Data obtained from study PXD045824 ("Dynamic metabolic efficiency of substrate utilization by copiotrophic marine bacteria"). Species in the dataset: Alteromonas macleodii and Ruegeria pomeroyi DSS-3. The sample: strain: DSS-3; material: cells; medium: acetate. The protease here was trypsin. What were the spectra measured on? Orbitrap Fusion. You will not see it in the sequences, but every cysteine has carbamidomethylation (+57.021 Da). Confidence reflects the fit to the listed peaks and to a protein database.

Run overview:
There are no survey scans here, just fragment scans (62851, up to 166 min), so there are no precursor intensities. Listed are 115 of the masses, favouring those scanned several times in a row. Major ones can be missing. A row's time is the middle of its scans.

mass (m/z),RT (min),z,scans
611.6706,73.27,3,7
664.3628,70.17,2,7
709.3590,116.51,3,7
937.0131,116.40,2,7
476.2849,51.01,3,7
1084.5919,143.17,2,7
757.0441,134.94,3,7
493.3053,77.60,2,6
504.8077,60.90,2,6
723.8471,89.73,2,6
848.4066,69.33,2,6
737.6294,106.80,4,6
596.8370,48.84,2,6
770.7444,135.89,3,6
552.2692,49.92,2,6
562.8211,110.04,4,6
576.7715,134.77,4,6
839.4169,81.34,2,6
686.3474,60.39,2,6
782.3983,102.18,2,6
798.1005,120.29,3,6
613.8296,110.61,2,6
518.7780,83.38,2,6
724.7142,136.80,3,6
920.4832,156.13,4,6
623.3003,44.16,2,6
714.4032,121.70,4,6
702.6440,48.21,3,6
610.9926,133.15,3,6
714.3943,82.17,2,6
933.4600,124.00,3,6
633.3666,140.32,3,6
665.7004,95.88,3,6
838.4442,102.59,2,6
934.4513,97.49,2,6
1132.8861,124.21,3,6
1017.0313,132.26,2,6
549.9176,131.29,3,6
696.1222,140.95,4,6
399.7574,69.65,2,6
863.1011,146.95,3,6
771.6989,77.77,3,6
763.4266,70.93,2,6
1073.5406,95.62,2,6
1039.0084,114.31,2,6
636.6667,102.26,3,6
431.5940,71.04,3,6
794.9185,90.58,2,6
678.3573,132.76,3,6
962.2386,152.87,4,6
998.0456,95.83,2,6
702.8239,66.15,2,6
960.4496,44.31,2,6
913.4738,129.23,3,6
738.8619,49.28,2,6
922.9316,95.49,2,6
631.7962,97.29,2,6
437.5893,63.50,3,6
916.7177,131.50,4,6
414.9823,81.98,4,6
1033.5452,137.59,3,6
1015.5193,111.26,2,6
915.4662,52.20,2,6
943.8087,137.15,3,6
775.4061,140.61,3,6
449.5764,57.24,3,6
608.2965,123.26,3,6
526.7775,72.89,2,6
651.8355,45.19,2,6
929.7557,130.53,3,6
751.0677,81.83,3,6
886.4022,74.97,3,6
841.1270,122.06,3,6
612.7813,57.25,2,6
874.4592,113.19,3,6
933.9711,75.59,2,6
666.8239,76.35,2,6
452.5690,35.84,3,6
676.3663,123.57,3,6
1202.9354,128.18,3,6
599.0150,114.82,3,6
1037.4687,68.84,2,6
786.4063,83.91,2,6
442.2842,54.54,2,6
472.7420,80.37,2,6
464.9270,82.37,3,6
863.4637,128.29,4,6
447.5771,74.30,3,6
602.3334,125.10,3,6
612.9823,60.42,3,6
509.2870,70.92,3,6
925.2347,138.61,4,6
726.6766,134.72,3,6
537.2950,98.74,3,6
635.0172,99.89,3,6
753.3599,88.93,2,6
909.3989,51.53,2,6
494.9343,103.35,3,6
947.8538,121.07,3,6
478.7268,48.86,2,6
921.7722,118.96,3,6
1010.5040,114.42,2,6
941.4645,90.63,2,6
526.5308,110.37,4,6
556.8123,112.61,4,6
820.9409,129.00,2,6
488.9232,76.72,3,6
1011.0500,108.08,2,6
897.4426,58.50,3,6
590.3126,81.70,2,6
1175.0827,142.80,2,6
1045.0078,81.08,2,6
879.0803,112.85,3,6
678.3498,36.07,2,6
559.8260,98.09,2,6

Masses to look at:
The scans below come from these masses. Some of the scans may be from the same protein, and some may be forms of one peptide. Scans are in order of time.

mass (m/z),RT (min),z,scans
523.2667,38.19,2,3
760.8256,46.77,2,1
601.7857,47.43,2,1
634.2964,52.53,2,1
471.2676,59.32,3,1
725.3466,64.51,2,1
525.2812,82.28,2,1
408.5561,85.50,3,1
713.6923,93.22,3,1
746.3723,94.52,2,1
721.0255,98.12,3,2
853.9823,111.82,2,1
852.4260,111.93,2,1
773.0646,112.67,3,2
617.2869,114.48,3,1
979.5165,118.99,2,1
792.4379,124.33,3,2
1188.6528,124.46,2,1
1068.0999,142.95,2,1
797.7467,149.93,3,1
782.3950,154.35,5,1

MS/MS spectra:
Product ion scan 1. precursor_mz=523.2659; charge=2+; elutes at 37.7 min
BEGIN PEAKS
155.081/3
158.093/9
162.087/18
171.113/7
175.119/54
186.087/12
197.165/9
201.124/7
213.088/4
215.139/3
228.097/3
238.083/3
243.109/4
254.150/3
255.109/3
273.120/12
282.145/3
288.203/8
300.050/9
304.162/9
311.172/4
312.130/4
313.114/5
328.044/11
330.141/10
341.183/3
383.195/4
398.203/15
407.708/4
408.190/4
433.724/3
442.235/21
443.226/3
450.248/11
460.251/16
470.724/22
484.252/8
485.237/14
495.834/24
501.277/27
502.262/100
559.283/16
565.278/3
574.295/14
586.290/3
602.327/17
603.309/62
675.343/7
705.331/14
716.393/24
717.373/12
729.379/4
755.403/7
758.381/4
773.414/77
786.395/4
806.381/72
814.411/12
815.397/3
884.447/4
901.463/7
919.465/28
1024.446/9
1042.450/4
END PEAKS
Matched peaks: y1-NH3 (158.093), int GL (171.113), y1 (175.119), int GQ (186.087), int LT (215.139), int GQG (243.109), b3-H2O (255.109), b3 (273.120), y2 (304.162), b4-H2O (312.130), b4-NH3 (313.114), b4 (330.141), y8-H2O 2+ (442.235), b5 (443.226), y4-H2O (484.252), y4-NH3 (485.237), y4 (502.262), y5 (603.309), y6 (716.393), y7-H2O (755.403), y7 (773.414), y8-NH3 (884.447)
Call: SGQGLTPTER
Reliability: almost certain
Source protein: Transcriptional regulator, LysR family (SPO0588, Q5LVV7)

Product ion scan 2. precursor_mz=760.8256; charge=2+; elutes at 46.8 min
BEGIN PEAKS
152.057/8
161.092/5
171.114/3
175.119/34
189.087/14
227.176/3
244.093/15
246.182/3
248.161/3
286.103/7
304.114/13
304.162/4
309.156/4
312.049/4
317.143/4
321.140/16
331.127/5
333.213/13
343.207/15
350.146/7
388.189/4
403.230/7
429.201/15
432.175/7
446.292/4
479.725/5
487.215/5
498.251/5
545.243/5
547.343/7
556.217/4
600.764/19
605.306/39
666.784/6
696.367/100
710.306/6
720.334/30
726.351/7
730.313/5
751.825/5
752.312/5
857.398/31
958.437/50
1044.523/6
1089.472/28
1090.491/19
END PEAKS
Matched peaks: a2 (161.092), y1 (175.119), b2 (189.087), int DQ (244.093), b3-H2O (286.103), b3 (304.114), y2 (304.162), int SDQ (331.127), y3 (403.230), y7 2+ (429.201), b4 (432.175), y8 2+ (479.725), y9 2+ (545.243), y10-NH3 2+ (600.764), y5 (605.306), y11 2+ (666.784), y12 2+ (710.306), y6 (720.334), precursor-H2O 2+ (751.825), precursor-NH3 2+ (752.312), y7 (857.398), y8 (958.437), y9 (1089.472)
Call: TSDQMTHDAMVER
Reliability: almost certain
Source protein: Invasion protein IbeA (SPO2974, Q5LP76)

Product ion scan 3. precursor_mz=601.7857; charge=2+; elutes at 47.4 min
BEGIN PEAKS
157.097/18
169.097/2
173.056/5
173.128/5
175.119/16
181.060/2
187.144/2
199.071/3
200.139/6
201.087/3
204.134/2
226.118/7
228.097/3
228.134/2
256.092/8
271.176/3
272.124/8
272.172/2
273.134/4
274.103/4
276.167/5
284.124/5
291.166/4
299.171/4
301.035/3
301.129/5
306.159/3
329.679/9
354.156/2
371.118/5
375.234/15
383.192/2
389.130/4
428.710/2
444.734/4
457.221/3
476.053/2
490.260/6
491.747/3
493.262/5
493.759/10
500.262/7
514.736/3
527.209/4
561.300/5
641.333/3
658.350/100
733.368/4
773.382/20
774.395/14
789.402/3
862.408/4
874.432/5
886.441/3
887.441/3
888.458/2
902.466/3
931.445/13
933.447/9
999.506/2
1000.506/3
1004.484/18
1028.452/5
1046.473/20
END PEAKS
Matched peaks: b2 (157.097), int PA (169.097), int DG (173.056), y1 (175.119), int DGT-H2O (256.092), b3 (272.124), int DGT (274.103), y2 (276.167), int DPA (284.124), y6 2+ (329.679), y3 (375.234), int PADV (383.192), int DGTD (389.130), y8-H2O 2+ (428.710), y9-H2O 2+ (457.221), y4 (490.260), y10-H2O 2+ (514.736), b6-H2O (527.209), y5 (561.300), y6 (658.350), y7 (773.382), y8 (874.432), y9 (931.445), b11 (1028.452), y10 (1046.473)
Call: GVDGTDPADVTR
Reliability: almost certain
Source protein: Invasion protein IbeA (SPO2974, Q5LP76)

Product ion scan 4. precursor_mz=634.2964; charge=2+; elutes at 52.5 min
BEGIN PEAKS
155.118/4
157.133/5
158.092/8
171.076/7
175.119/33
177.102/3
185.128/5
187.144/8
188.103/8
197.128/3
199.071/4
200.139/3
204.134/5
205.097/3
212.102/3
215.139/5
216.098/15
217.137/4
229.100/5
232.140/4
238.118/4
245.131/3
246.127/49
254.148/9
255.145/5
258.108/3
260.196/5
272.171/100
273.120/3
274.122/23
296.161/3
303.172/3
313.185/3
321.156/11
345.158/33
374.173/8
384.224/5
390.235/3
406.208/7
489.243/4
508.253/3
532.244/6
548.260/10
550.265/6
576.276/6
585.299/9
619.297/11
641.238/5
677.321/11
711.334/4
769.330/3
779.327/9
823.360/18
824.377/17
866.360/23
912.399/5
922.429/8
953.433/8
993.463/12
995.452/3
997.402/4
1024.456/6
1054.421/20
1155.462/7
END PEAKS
Matched peaks: y2 (204.134), a2 (246.127), b2 (274.122), b3 (345.158), y4 (390.235), y5 (550.265), y8 (823.360), y9 (922.429), y10 (993.463)
Call: CLAVGTDCSVGK selected as M+1
Reliability: almost certain
Source protein: EBNA-1 nuclear protein (SPO3607, Q5LMF6)

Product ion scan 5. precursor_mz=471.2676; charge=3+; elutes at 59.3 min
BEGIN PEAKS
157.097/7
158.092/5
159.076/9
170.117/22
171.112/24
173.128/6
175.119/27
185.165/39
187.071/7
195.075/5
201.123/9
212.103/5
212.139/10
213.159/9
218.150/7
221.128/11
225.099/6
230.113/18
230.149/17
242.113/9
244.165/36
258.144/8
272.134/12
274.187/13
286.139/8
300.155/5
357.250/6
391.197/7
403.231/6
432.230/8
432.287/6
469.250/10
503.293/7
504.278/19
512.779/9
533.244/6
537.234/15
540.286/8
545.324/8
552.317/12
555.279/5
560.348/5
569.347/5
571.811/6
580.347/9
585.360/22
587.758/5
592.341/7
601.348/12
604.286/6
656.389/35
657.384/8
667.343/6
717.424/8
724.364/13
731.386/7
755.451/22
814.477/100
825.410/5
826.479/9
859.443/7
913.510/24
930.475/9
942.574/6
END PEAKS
Matched peaks: b2 (171.112), y2-NH3 (201.123), y2 (218.150), y4 (432.287), y10-NH3 2+ (512.779), y5-NH3 (552.317), y5 (569.347), y11 2+ (571.811), y7 (755.451), y8 (826.479), y9 (913.510)
Call: LGVTQSAVSHTLAK
Reliability: almost certain
Source protein: Transcriptional regulator, LysR family (SPO0588, Q5LVV7)
Likely co-fragmented peptide: LVGTTKPTIQSIR, charge 3, m/z 471.95; its peaks: y1 (175.119), b2 (213.159), y4 (503.293), y6 (717.424), y7 (814.477), y8 (942.574)

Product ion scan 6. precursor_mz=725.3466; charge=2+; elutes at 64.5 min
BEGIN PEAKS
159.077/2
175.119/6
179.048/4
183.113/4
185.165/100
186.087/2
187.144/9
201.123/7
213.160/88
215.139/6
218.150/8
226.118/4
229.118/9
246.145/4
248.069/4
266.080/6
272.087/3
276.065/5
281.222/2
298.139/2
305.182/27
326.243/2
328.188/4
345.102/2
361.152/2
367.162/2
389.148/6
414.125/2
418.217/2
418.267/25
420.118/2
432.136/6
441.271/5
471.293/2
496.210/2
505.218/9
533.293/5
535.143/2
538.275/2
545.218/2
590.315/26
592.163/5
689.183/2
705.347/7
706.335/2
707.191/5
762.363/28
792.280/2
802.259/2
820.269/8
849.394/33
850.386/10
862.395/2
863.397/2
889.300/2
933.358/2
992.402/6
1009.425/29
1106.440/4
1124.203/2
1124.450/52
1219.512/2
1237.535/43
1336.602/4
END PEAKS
Matched peaks: int SA (159.077), a2 (185.165), y2-NH3 (201.123), b2 (213.160), y2 (218.150), int ID (229.118), int CS (248.069), int DC (276.065), y3 (305.182), b3 (326.243), int VID (328.188), int GDGD (345.102), int IDC (389.148), y4 (418.267), int DCSG (420.118), b4 (441.271), y10-H2O 2+ (496.210), y10 2+ (505.218), y5 (533.293), y6 (590.315), y7 (705.347), y8 (762.363), y9 (849.394), y10-NH3 (992.402), y10 (1009.425), y11-H2O (1106.440), y11 (1124.450), y12 (1237.535), y13 (1336.602)
Call: IVIDCSGDGDISAK
Reliability: almost certain
Source protein: Invasion protein IbeA (SPO2974, Q5LP76)

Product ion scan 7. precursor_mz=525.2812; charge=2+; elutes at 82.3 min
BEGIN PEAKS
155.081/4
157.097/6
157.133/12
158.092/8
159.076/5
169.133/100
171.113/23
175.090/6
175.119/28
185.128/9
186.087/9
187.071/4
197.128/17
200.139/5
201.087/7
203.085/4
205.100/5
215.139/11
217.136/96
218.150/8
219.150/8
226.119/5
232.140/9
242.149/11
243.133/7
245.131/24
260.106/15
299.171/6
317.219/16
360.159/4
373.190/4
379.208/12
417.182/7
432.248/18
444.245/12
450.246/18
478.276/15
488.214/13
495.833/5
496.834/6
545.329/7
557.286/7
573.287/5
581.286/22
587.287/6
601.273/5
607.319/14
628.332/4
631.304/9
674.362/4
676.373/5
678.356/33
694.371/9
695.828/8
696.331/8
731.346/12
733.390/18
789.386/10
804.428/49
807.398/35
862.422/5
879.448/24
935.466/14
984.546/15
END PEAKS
Matched peaks: y1-NH3 (158.092), b2 (171.113), y1 (175.119), y2 (232.140), b3 (242.149), y4 (450.246), y5 (581.286), y6 (694.371), y8-NH3 (862.422), y8 (879.448)
Call: AVANLMFAGR
Reliability: almost certain
Source protein: Invasion protein IbeA (SPO2974, Q5LP76)
Likely co-fragmented peptide: IMAGMLDVAK, charge 2, m/z 524.78; its peaks: y2 (218.150), b2 (245.131), y3 (317.219), b4 (373.190), y4 (432.248), y5 (545.329), y6 (676.373), y7 (733.390), y8 (804.428), y9 (935.466)

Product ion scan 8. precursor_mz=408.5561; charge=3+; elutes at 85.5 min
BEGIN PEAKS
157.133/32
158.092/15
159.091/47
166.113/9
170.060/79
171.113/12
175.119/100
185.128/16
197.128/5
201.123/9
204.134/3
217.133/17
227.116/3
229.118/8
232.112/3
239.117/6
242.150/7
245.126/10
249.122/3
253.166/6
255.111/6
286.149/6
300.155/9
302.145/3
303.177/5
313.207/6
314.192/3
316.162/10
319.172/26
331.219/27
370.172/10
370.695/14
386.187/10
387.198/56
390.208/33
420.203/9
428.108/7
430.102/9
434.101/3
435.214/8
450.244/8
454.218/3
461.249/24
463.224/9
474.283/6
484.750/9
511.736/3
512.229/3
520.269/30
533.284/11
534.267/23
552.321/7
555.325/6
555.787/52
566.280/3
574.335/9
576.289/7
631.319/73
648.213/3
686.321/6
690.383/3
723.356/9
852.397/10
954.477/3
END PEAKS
Matched peaks: a2 (157.133), y1-NH3 (158.092), y2 2+ (166.113), y1 (175.119), b2 (185.128), int AAV (242.150), int AVE (300.155), y2-H2O (313.207), y2-NH3 (314.192), y2 (331.219), y5 2+ (370.695), y6 2+ (435.214), y7 2+ (484.750), y8 2+ (520.269), y9 2+ (555.787), y4-NH3 (576.289), y5-NH3 (723.356), y6-NH3 (852.397)
Call: IAAVEFFDRR
Reliability: almost certain
Source protein: Invasion protein IbeA (SPO2974, Q5LP76)

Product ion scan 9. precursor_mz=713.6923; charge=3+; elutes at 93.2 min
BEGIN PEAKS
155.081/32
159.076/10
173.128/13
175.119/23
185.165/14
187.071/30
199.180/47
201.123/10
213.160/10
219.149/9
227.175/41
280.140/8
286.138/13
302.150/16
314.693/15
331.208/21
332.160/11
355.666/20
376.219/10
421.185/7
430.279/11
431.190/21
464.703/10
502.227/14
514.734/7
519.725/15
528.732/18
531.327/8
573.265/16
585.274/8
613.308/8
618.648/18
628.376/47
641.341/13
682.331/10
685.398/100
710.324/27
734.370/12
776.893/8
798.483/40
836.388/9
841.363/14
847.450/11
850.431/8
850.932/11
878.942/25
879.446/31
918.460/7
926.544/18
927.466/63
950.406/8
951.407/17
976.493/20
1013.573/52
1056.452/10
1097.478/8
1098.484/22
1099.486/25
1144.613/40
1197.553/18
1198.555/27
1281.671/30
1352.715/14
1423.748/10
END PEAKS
Matched peaks: int PG (155.081), a2 (159.076), int TV-CO (173.128), y1 (175.119), b2 (187.071), int TV (201.123), int AAH (280.140), b3 (286.138), int PGF (302.150), y6 2+ (314.693), y3 (331.208), y4 (430.279), int PGFE (431.190), int PGFEA (502.227), y5 (531.327), int PGFEAA (573.265), y18 3+ (618.648), y6 (628.376), y12 2+ (641.341), y7 (685.398), y15 2+ (776.893), y8 (798.483), y16 2+ (850.431), y16 2+ isotope (850.932), y17 2+ (878.942), y17 2+ isotope (879.446), y18-H2O 2+ (918.460), y9 (926.544), y18 2+ (927.466), y10 (1013.573), y11 (1144.613), y12 (1281.671), y13 (1352.715), y14 (1423.748)
Call: ADVPGFEAAHMSQLGPTVGVR
Reliability: almost certain
Source protein: Invasion protein IbeA (SPO2974, Q5LP76)

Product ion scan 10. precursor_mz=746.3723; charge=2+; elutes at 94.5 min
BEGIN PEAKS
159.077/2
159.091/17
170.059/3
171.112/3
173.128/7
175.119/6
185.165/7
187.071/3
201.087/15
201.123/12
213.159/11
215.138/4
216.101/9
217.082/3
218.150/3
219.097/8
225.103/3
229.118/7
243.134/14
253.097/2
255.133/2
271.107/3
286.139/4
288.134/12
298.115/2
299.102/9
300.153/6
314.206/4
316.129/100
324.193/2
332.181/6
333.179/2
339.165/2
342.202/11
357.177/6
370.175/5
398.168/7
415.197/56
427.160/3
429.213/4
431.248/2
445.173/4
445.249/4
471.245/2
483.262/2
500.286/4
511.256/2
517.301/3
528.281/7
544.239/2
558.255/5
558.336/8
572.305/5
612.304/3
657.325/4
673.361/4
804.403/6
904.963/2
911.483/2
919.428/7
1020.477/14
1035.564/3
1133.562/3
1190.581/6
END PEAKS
Matched peaks: a2 (159.077), y1 (175.119), b2 (187.071), b3 (300.153), b4-H2O (339.165), b4 (357.177), y4 (445.249), y5 (558.336), y6 (673.361), y7 (804.403), y8 (919.428), y9 (1020.477), y10 (1133.562), y11 (1190.581)
Call: ADLGLTDMDLAQAR selected as M+2
Reliability: almost certain
Source protein: EBNA-1 nuclear protein (SPO3607, Q5LMF6)

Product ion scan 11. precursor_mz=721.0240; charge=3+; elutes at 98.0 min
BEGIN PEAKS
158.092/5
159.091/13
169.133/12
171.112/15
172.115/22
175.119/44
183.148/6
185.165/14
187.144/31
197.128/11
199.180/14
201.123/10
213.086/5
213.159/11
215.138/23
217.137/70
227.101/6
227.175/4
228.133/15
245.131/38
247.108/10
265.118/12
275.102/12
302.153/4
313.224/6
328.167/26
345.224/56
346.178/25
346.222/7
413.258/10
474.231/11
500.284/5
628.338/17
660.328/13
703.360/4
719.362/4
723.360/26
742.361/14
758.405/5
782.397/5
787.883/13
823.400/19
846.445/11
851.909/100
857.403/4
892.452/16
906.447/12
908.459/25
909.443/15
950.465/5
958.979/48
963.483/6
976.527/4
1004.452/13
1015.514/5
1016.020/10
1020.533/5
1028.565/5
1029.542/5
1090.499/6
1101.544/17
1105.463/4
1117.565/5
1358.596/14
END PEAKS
Matched peaks: y1-NH3 (158.092), int IG (171.112), y1 (175.119), int LT-CO (187.144), int LT-H2O (197.128), int LT (215.138), a2 (217.137), b2 (245.131), b3-H2O (328.167), y3 (345.224), b3 (346.178), y6 (628.338), y14 2+ (723.360), y15 2+ (787.883), y16 2+ (823.400), y8 (846.445), y17 2+ (851.909), y18 2+ (908.459), y19-NH3 2+ (950.465), y19 2+ (958.979), y20 2+ (1015.514), y20 2+ isotope (1016.020), y10 (1117.565)
Call: MLTIGAEGAAERDFAPADLGR
Reliability: highly likely
Source protein: Glutamine amidotransferases class-II domain protein (SPO2029, Q5LRU5)

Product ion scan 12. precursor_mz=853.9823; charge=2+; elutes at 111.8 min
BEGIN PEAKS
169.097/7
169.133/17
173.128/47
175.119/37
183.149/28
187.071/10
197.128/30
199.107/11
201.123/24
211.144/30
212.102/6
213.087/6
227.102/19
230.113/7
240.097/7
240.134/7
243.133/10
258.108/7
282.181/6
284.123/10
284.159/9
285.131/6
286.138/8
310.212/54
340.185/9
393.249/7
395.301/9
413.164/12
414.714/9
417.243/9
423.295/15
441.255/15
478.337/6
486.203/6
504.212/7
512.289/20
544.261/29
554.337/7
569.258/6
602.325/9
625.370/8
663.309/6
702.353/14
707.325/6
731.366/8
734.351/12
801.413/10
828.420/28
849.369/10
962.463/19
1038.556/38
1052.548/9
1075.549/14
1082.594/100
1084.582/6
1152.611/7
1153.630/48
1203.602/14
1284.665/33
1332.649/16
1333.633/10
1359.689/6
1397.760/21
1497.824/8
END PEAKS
Matched peaks: y1 (175.119), a2 (183.149), b2 (211.144), int APA (240.134), int PAL (282.181), b3 (310.212), a4 (395.301), b4 (423.295), int PVLM (441.255), int PVLMA (512.289), b5 (554.337), b6 (625.370), y7 (702.353), y8 (801.413), y11 (1082.594), y12 (1153.630), y13 (1284.665), y14 (1397.760)
Call: LPVLMAPALVGAGQVDR
Reliability: almost certain
Source protein: Phosphatidate cytidylyltransferase (cdsA, Q5LSV0)
Likely co-fragmented peptide: TVTVAGENRPLGTPFHVLATQNPIEQEGTYPLPEAQLDR, charge 5, m/z 852.64; its peaks: b2 (201.123), y5 (602.325), y6 (731.366), y7 (828.420), y9 (1038.556), y12 (1359.689)

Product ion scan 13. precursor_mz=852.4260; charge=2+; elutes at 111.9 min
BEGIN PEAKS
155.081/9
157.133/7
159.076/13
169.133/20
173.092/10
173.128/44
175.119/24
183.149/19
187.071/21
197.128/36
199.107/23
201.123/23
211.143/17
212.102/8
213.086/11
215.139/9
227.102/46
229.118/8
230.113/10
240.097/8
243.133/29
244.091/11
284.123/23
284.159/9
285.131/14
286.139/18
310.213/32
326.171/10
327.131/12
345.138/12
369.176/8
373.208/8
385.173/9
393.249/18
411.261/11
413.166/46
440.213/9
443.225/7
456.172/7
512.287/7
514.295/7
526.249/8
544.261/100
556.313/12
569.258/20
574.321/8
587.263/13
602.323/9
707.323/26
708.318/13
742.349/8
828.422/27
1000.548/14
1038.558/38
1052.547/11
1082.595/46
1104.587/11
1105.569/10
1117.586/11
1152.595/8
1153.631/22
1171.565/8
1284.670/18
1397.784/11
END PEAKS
Matched peaks: y2-H2O (243.133), int PEG (284.123), b3 (286.139), int PVL (310.213), int PVLT (411.261), int PEGE (413.166), y5-H2O (526.249), y5 (544.261), b6-H2O (569.258), int PVLTY (574.321), b6 (587.263), y6 (707.323), y10 (1117.586)
Call: GDLETAPVLTYPEGEI
Reliability: more likely than not
Source protein: Dimethylsulfoniopropionate lyase DddQ (dddQ, Q5LT18), if the peptide is right

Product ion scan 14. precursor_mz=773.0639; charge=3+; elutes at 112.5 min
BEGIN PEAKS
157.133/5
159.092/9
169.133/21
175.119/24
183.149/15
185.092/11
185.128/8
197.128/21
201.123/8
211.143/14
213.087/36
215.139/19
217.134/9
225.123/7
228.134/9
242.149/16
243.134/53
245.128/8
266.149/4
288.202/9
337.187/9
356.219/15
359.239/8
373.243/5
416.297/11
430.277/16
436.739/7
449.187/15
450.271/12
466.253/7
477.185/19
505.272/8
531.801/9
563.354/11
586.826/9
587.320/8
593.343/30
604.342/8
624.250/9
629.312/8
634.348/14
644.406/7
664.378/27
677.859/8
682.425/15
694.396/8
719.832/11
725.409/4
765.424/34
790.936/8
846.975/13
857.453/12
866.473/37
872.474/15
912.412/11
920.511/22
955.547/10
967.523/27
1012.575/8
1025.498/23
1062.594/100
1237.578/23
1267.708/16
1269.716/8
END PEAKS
Matched peaks: int AL-CO (157.133), y1 (175.119), a2 (183.149), int DP-CO (185.092), int AL (185.128), int LT-H2O (197.128), b2 (211.143), int DP (213.087), int LT (215.139), int PPA (266.149), y2 (288.202), int PPAA (337.187), y3 (359.239), y4 (430.277), b5 (450.271), y10-H2O 2+ (531.801), b6 (563.354), y5 (593.343), int PDLTTT (629.312), y6 (664.378), b7 (694.396), y7 (765.424), y8 (866.473), y9 (967.523), b10 (1025.498), y10-H2O (1062.594), b12 (1237.578)
Call: IPPAALMESDPDLTTTAYAAIR
Reliability: almost certain
Source protein: Dimethylsulfoniopropionate lyase DddQ (dddQ, Q5LT18)

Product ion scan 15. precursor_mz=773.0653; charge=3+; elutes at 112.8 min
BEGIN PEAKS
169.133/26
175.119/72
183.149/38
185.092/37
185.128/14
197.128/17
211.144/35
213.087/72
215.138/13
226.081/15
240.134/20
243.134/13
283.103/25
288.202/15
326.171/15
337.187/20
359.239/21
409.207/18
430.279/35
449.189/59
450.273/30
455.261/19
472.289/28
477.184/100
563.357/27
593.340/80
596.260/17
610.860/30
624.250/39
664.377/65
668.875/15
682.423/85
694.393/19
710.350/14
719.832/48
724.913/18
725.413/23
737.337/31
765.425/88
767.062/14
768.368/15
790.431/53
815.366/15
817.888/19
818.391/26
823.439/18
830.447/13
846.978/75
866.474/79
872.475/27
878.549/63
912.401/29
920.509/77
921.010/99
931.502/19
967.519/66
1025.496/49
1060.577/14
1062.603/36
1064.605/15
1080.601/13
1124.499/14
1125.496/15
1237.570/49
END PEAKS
The same precursor as scan 14 and at about the same time. Shared peaks include scan 14's y2, y3, y4, y5, y6, y7, y8 and y9.
Matched peaks: y1 (175.119), a2 (183.149), b2 (211.144), int PAA (240.134), y2 (288.202), int PDL (326.171), int PPAA (337.187), y3 (359.239), y4 (430.279), b5 (450.273), b6 (563.357), y5 (593.340), y6 (664.377), b7 (694.393), y7 (765.425), precursor-H2O 3+ (767.062), b8 (823.439), y8 (866.474), y9 (967.519), b10 (1025.496), y10-H2O (1062.603), y10 (1080.601), b12 (1237.570)
Call: IPPAALMESDPDLTTTAYAAIR
Reliability: almost certain
Source protein: Dimethylsulfoniopropionate lyase DddQ (dddQ, Q5LT18)

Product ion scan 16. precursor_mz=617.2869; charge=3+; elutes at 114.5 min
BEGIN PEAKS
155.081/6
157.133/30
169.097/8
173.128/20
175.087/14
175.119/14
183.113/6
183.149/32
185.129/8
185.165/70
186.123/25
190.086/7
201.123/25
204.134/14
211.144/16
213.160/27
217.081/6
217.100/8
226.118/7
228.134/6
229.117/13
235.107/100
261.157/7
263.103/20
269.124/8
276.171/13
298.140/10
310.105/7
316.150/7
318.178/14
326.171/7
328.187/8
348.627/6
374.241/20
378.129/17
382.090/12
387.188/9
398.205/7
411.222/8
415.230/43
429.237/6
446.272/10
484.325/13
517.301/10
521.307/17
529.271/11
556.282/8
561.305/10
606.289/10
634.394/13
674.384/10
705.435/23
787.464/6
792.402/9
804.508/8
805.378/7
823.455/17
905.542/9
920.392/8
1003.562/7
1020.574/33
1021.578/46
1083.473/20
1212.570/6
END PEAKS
Matched peaks: nothing assigned
Call: unassigned
Seems to contain ions of: LVDTVALFGLGK, charge 2, m/z 616.87; its peaks: y2 (204.134), b2 (213.160), b3 (328.187), y4 (374.241), b4 (429.237), y5 (521.307), y6 (634.394), y7 (705.435), y9 (905.542), y10 (1020.574)

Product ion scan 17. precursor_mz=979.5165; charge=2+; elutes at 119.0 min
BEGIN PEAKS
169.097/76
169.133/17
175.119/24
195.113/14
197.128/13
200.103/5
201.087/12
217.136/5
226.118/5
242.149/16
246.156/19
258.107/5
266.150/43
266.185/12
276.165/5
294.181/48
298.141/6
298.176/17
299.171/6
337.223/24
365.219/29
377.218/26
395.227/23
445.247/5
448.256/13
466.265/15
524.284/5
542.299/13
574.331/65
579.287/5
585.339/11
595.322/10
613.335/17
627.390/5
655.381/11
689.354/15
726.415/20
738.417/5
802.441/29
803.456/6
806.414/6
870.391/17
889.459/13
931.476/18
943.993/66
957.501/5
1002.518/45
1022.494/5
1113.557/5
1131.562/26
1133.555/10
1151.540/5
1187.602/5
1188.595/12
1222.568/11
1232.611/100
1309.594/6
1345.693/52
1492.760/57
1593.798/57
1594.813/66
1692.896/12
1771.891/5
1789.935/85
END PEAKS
Matched peaks: b2 (169.097), int PV-CO (169.133), y1 (175.119), int PP (195.113), int PV (197.128), int EA (201.087), b3 (266.150), y2 (276.165), int PPV (294.181), int PVT (298.176), int NAI (299.171), a4 (337.223), b4 (365.219), int PPVT (395.227), int PVTF (445.247), b5-H2O (448.256), b5 (466.265), int PPVTF (542.299), y5 (574.331), a6 (585.339), b6-H2O (595.322), b6 (613.335), int PPVTFL (655.381), y6 (689.354), b7 (726.415), y7 (802.441), y8 (931.476), y17 2+ (943.993), y9 (1002.518), y10-H2O (1113.557), y10 (1131.562), y11 (1232.611), y12 (1345.693), y13 (1492.760), y14 (1593.798), y14 isotope (1594.813), y15 (1692.896), y16 (1789.935)
Call: APPVTFLTEAELDNAITR
Reliability: almost certain
Source protein: Methyltransferase, UbiE/COQ5 family (SPO3491, Q5LMS1)

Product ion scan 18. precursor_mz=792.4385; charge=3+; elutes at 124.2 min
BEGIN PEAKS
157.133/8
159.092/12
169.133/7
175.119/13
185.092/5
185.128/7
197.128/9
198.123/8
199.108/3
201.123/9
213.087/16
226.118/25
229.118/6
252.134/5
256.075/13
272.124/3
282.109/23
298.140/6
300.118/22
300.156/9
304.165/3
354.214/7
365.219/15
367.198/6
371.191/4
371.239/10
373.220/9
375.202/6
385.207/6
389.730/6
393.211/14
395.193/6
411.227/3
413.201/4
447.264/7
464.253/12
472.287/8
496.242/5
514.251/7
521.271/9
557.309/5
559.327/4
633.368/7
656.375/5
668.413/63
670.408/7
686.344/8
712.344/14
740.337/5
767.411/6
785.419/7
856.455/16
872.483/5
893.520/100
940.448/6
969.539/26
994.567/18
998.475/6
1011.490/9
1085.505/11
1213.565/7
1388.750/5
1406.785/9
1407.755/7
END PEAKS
Matched peaks: int AL-CO (157.133), int PV-CO (169.133), y1 (175.119), int PD-CO (185.092), int AL (185.128), int PV (197.128), int PQ-CO (198.123), a2 (199.108), int SL (201.123), int PD (213.087), int PQ (226.118), int PDS-H2O (282.109), b3 (298.140), int PDS (300.118), int GFV (304.165), y3-NH3 (354.214), y3 (371.239), int AGFV (375.202), y7-H2O 2+ (389.730), b4-H2O (393.211), b4 (411.227), int LPDS (413.201), y8 2+ (447.264), b5-H2O (464.253), y4 (472.287), int PDSLT (514.251), b6-H2O (521.271), int PALAGF (557.309), y6 (668.413), b7 (686.344), b8-H2O (767.411), b8 (785.419), b9 (856.455), y8 (893.520), b10 (969.539), y9 (994.567), y13-H2O (1388.750)
Call: EPALAGFVALPDSLTPQPVTPVR
Reliability: almost certain
Source protein: Dimethylsulfoniopropionate lyase DddQ (dddQ, Q5LT18)

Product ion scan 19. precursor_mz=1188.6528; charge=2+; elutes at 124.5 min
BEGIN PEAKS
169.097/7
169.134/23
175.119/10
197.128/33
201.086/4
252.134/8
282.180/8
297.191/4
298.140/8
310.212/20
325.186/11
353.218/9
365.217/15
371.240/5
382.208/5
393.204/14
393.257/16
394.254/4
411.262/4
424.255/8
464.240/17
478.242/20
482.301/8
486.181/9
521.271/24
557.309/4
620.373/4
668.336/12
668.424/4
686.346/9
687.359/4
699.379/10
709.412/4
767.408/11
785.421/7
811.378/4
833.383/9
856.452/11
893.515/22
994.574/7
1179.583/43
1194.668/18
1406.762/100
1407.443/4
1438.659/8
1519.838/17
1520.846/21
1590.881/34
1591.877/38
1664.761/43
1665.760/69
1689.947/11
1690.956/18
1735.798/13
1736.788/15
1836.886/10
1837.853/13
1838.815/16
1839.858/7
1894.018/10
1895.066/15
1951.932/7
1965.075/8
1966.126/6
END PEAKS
Matched peaks: y1 (175.119), int PAL (282.180), b3 (298.140), int QPV (325.186), int PALA (353.218), y3 (371.240), b6-H2O (521.271), int PALAGF (557.309), b7-H2O (668.336), b7 (686.346), b8-H2O (767.408), b8 (785.421), b9 (856.452), y8 (893.515), y9 (994.574), y11 (1194.668), y13 (1406.762), y14 (1519.838), y14 isotope (1520.846), y15 (1590.881), y15 isotope (1591.877), y16 (1689.947), y16 isotope (1690.956), y18 (1894.018), y19 (1965.075)
Call: EPALAGFVALPDSLTPQPVTPVR selected as M+1
Reliability: almost certain
Source protein: Dimethylsulfoniopropionate lyase DddQ (dddQ, Q5LT18)

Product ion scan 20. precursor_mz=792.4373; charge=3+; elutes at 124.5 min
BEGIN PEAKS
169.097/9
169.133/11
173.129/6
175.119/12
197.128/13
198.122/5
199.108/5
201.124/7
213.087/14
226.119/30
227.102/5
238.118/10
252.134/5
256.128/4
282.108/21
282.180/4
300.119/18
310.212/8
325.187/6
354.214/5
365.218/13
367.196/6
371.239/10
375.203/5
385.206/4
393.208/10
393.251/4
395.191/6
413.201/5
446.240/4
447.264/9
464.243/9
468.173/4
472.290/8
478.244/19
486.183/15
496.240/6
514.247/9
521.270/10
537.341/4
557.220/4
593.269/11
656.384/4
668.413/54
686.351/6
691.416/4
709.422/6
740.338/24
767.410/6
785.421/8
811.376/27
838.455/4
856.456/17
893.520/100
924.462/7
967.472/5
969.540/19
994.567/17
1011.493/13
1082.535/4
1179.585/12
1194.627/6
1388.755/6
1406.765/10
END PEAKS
The same precursor as scan 18 and at about the same time. Recurring here: scan 18's b10, y1, y3, y4, y6, y8, y8 2+ and y9.
Matched peaks: int PA (169.097), int PV-CO (169.133), int SL-CO (173.129), y1 (175.119), int PV (197.128), int PQ-CO (198.122), a2 (199.108), int SL (201.124), int PD (213.087), int PQ (226.119), b2 (227.102), int PDS-H2O (282.108), int PAL (282.180), int PDS (300.119), y3-NH3 (354.214), y3 (371.239), int AGFV (375.203), int LPDS (413.201), y8 2+ (447.264), y4 (472.290), b6-H2O (521.270), y6 (668.413), b7 (686.351), b8-H2O (767.410), b8 (785.421), b9 (856.456), y8 (893.520), b10 (969.540), y9 (994.567), y13-H2O (1388.755), y13 (1406.765)
Call: EPALAGFVALPDSLTPQPVTPVR
Reliability: almost certain
Source protein: Dimethylsulfoniopropionate lyase DddQ (dddQ, Q5LT18)
Likely co-fragmented peptide: AGVPVLTAPEGSDPASLAFDAMTR, charge 3, m/z 791.73; its peaks: b4 (325.187), y4 (478.244), b6 (537.341), y5 (593.269), b8 (709.422), y6 (740.338), y7 (811.376), y8 (924.462), y9 (1011.493), y10 (1082.535), y11 (1179.585)

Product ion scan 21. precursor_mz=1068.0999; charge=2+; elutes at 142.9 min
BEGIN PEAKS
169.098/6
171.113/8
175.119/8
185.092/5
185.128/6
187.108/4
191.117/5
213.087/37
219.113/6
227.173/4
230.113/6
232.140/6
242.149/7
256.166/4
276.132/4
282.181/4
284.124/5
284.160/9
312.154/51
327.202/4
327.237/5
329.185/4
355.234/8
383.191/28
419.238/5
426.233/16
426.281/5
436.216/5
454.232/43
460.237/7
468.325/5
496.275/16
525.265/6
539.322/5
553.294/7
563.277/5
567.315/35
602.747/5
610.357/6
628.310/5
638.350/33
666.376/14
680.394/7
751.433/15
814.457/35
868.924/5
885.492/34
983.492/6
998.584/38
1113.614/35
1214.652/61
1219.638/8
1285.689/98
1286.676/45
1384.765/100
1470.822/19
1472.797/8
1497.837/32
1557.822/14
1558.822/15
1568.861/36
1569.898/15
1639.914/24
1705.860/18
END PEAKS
Matched peaks: int AP (169.098), int VA (171.113), y1 (175.119), int PD-CO (185.092), b2 (185.128), int PD (213.087), y2 (232.140), int VAA (242.149), int AAI (256.166), b3 (282.181), int APD (284.124), int PDV (312.154), int VAAI (355.234), int APDV (383.191), int PDVAA (454.232), b5 (496.275), b6 (567.315), a7 (610.357), b7 (638.350), b8 (751.433), y8 (814.457), y9 (885.492), y10 (998.584), y11 (1113.614), y12 (1214.652), y13 (1285.689), y14 (1384.765), y15 (1497.837), y17 (1639.914)
Call: LAPDVAAIVATDIAPAMLAVGR
Reliability: almost certain
Source protein: Methyltransferase, UbiE/COQ5 family (SPO3491, Q5LMS1)

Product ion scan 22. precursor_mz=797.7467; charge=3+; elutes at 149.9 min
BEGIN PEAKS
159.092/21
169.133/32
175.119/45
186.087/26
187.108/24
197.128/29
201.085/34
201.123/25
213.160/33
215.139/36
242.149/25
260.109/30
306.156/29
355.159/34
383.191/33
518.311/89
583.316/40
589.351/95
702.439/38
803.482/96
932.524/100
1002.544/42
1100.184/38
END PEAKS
Matched peaks: y1 (175.119), int TI-H2O (197.128), int AE (201.085), int VL (213.160), int TI (215.139), int VAA (242.149), b3 (260.109), y2 (306.156), y4 (518.311), y5 (589.351), y6 (702.439), y7 (803.482), y8 (932.524)
Call: MGAAEGVAASTIGTELETLAVLMR
Reliability: highly likely
Source protein: Negative transcriptional regulator (SPO0269, Q5LX58)

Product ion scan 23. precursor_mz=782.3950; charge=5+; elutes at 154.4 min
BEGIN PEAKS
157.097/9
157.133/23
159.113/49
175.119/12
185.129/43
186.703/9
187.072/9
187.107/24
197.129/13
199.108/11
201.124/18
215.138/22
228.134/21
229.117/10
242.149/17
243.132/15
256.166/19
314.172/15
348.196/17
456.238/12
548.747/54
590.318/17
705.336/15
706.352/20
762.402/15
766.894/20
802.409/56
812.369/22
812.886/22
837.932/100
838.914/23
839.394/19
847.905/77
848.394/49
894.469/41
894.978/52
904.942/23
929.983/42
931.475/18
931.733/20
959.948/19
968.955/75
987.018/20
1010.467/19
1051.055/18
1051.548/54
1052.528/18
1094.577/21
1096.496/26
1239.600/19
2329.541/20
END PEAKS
Matched peaks: nothing assigned
Call: no confident match

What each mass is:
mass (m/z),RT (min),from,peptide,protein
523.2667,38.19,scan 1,SGQGLTPTER,"Transcriptional regulator, LysR family (Q5LVV7)"
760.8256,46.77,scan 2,TSDQMTHDAMVER,Invasion protein IbeA (Q5LP76)
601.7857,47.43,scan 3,GVDGTDPADVTR,Invasion protein IbeA (Q5LP76)
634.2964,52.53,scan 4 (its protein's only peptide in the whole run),CLAVGTDCSVGK selected as M+1,EBNA-1 nuclear protein (Q5LMF6) (rests on one peptide)
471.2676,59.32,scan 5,LGVTQSAVSHTLAK,"Transcriptional regulator, LysR family (Q5LVV7)"
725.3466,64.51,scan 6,IVIDCSGDGDISAK,Invasion protein IbeA (Q5LP76)
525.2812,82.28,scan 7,AVANLMFAGR,Invasion protein IbeA (Q5LP76)
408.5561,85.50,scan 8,IAAVEFFDRR,Invasion protein IbeA (Q5LP76)
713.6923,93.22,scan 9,ADVPGFEAAHMSQLGPTVGVR,Invasion protein IbeA (Q5LP76)
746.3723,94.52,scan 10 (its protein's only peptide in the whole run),ADLGLTDMDLAQAR selected as M+2,EBNA-1 nuclear protein (Q5LMF6) (rests on one peptide)
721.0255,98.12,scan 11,MLTIGAEGAAERDFAPADLGR,Glutamine amidotransferases class-II domain protein (Q5LRU5)
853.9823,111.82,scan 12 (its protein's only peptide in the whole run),LPVLMAPALVGAGQVDR,cdsA (rests on one peptide)
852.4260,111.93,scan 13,GDLETAPVLTYPEGEI (uncertain),"dddQ, if the peptide is right"
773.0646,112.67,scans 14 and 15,IPPAALMESDPDLTTTAYAAIR,dddQ
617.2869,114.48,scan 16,unknown,-
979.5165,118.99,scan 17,APPVTFLTEAELDNAITR,"Methyltransferase, UbiE/COQ5 family (Q5LMS1)"
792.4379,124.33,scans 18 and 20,EPALAGFVALPDSLTPQPVTPVR,dddQ
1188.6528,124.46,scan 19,EPALAGFVALPDSLTPQPVTPVR selected as M+1,dddQ
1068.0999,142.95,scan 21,LAPDVAAIVATDIAPAMLAVGR,"Methyltransferase, UbiE/COQ5 family (Q5LMS1)"
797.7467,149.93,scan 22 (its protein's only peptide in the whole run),MGAAEGVAASTIGTELETLAVLMR,Negative transcriptional regulator (Q5LX58) (rests on one peptide)
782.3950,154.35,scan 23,unknown,-

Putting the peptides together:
- Scans 1 and 5: 2 peptides of Transcriptional regulator, LysR family (SPO0588, Q5LVV7). These scans cover residues 33-46 and 59-68 of its 303 residues.
- Scans 2, 3, 6, 7, 8 and 9: 6 peptides of Invasion protein IbeA (SPO2974, Q5LP76). These scans cover residues 133-142, 151-164, 243-254, 272-292, 331-343 and 358-367 of its 428 residues.
- Scans 4 and 10: 2 peptides of EBNA-1 nuclear protein (SPO3607, Q5LMF6). These scans cover residues 44-57 and 141-152 of its 333 residues.
- Scans 14, 15, 18, 19 and 20: 2 peptides of Dimethylsulfoniopropionate lyase DddQ (dddQ, Q5LT18). These scans cover residues 22-66 of its 201 residues. Scan 13 may belong here too.
- Scans 17 and 21: 2 peptides of Methyltransferase, UbiE/COQ5 family (SPO3491, Q5LMS1). These scans cover residues 57-78 and 168-185 of its 210 residues.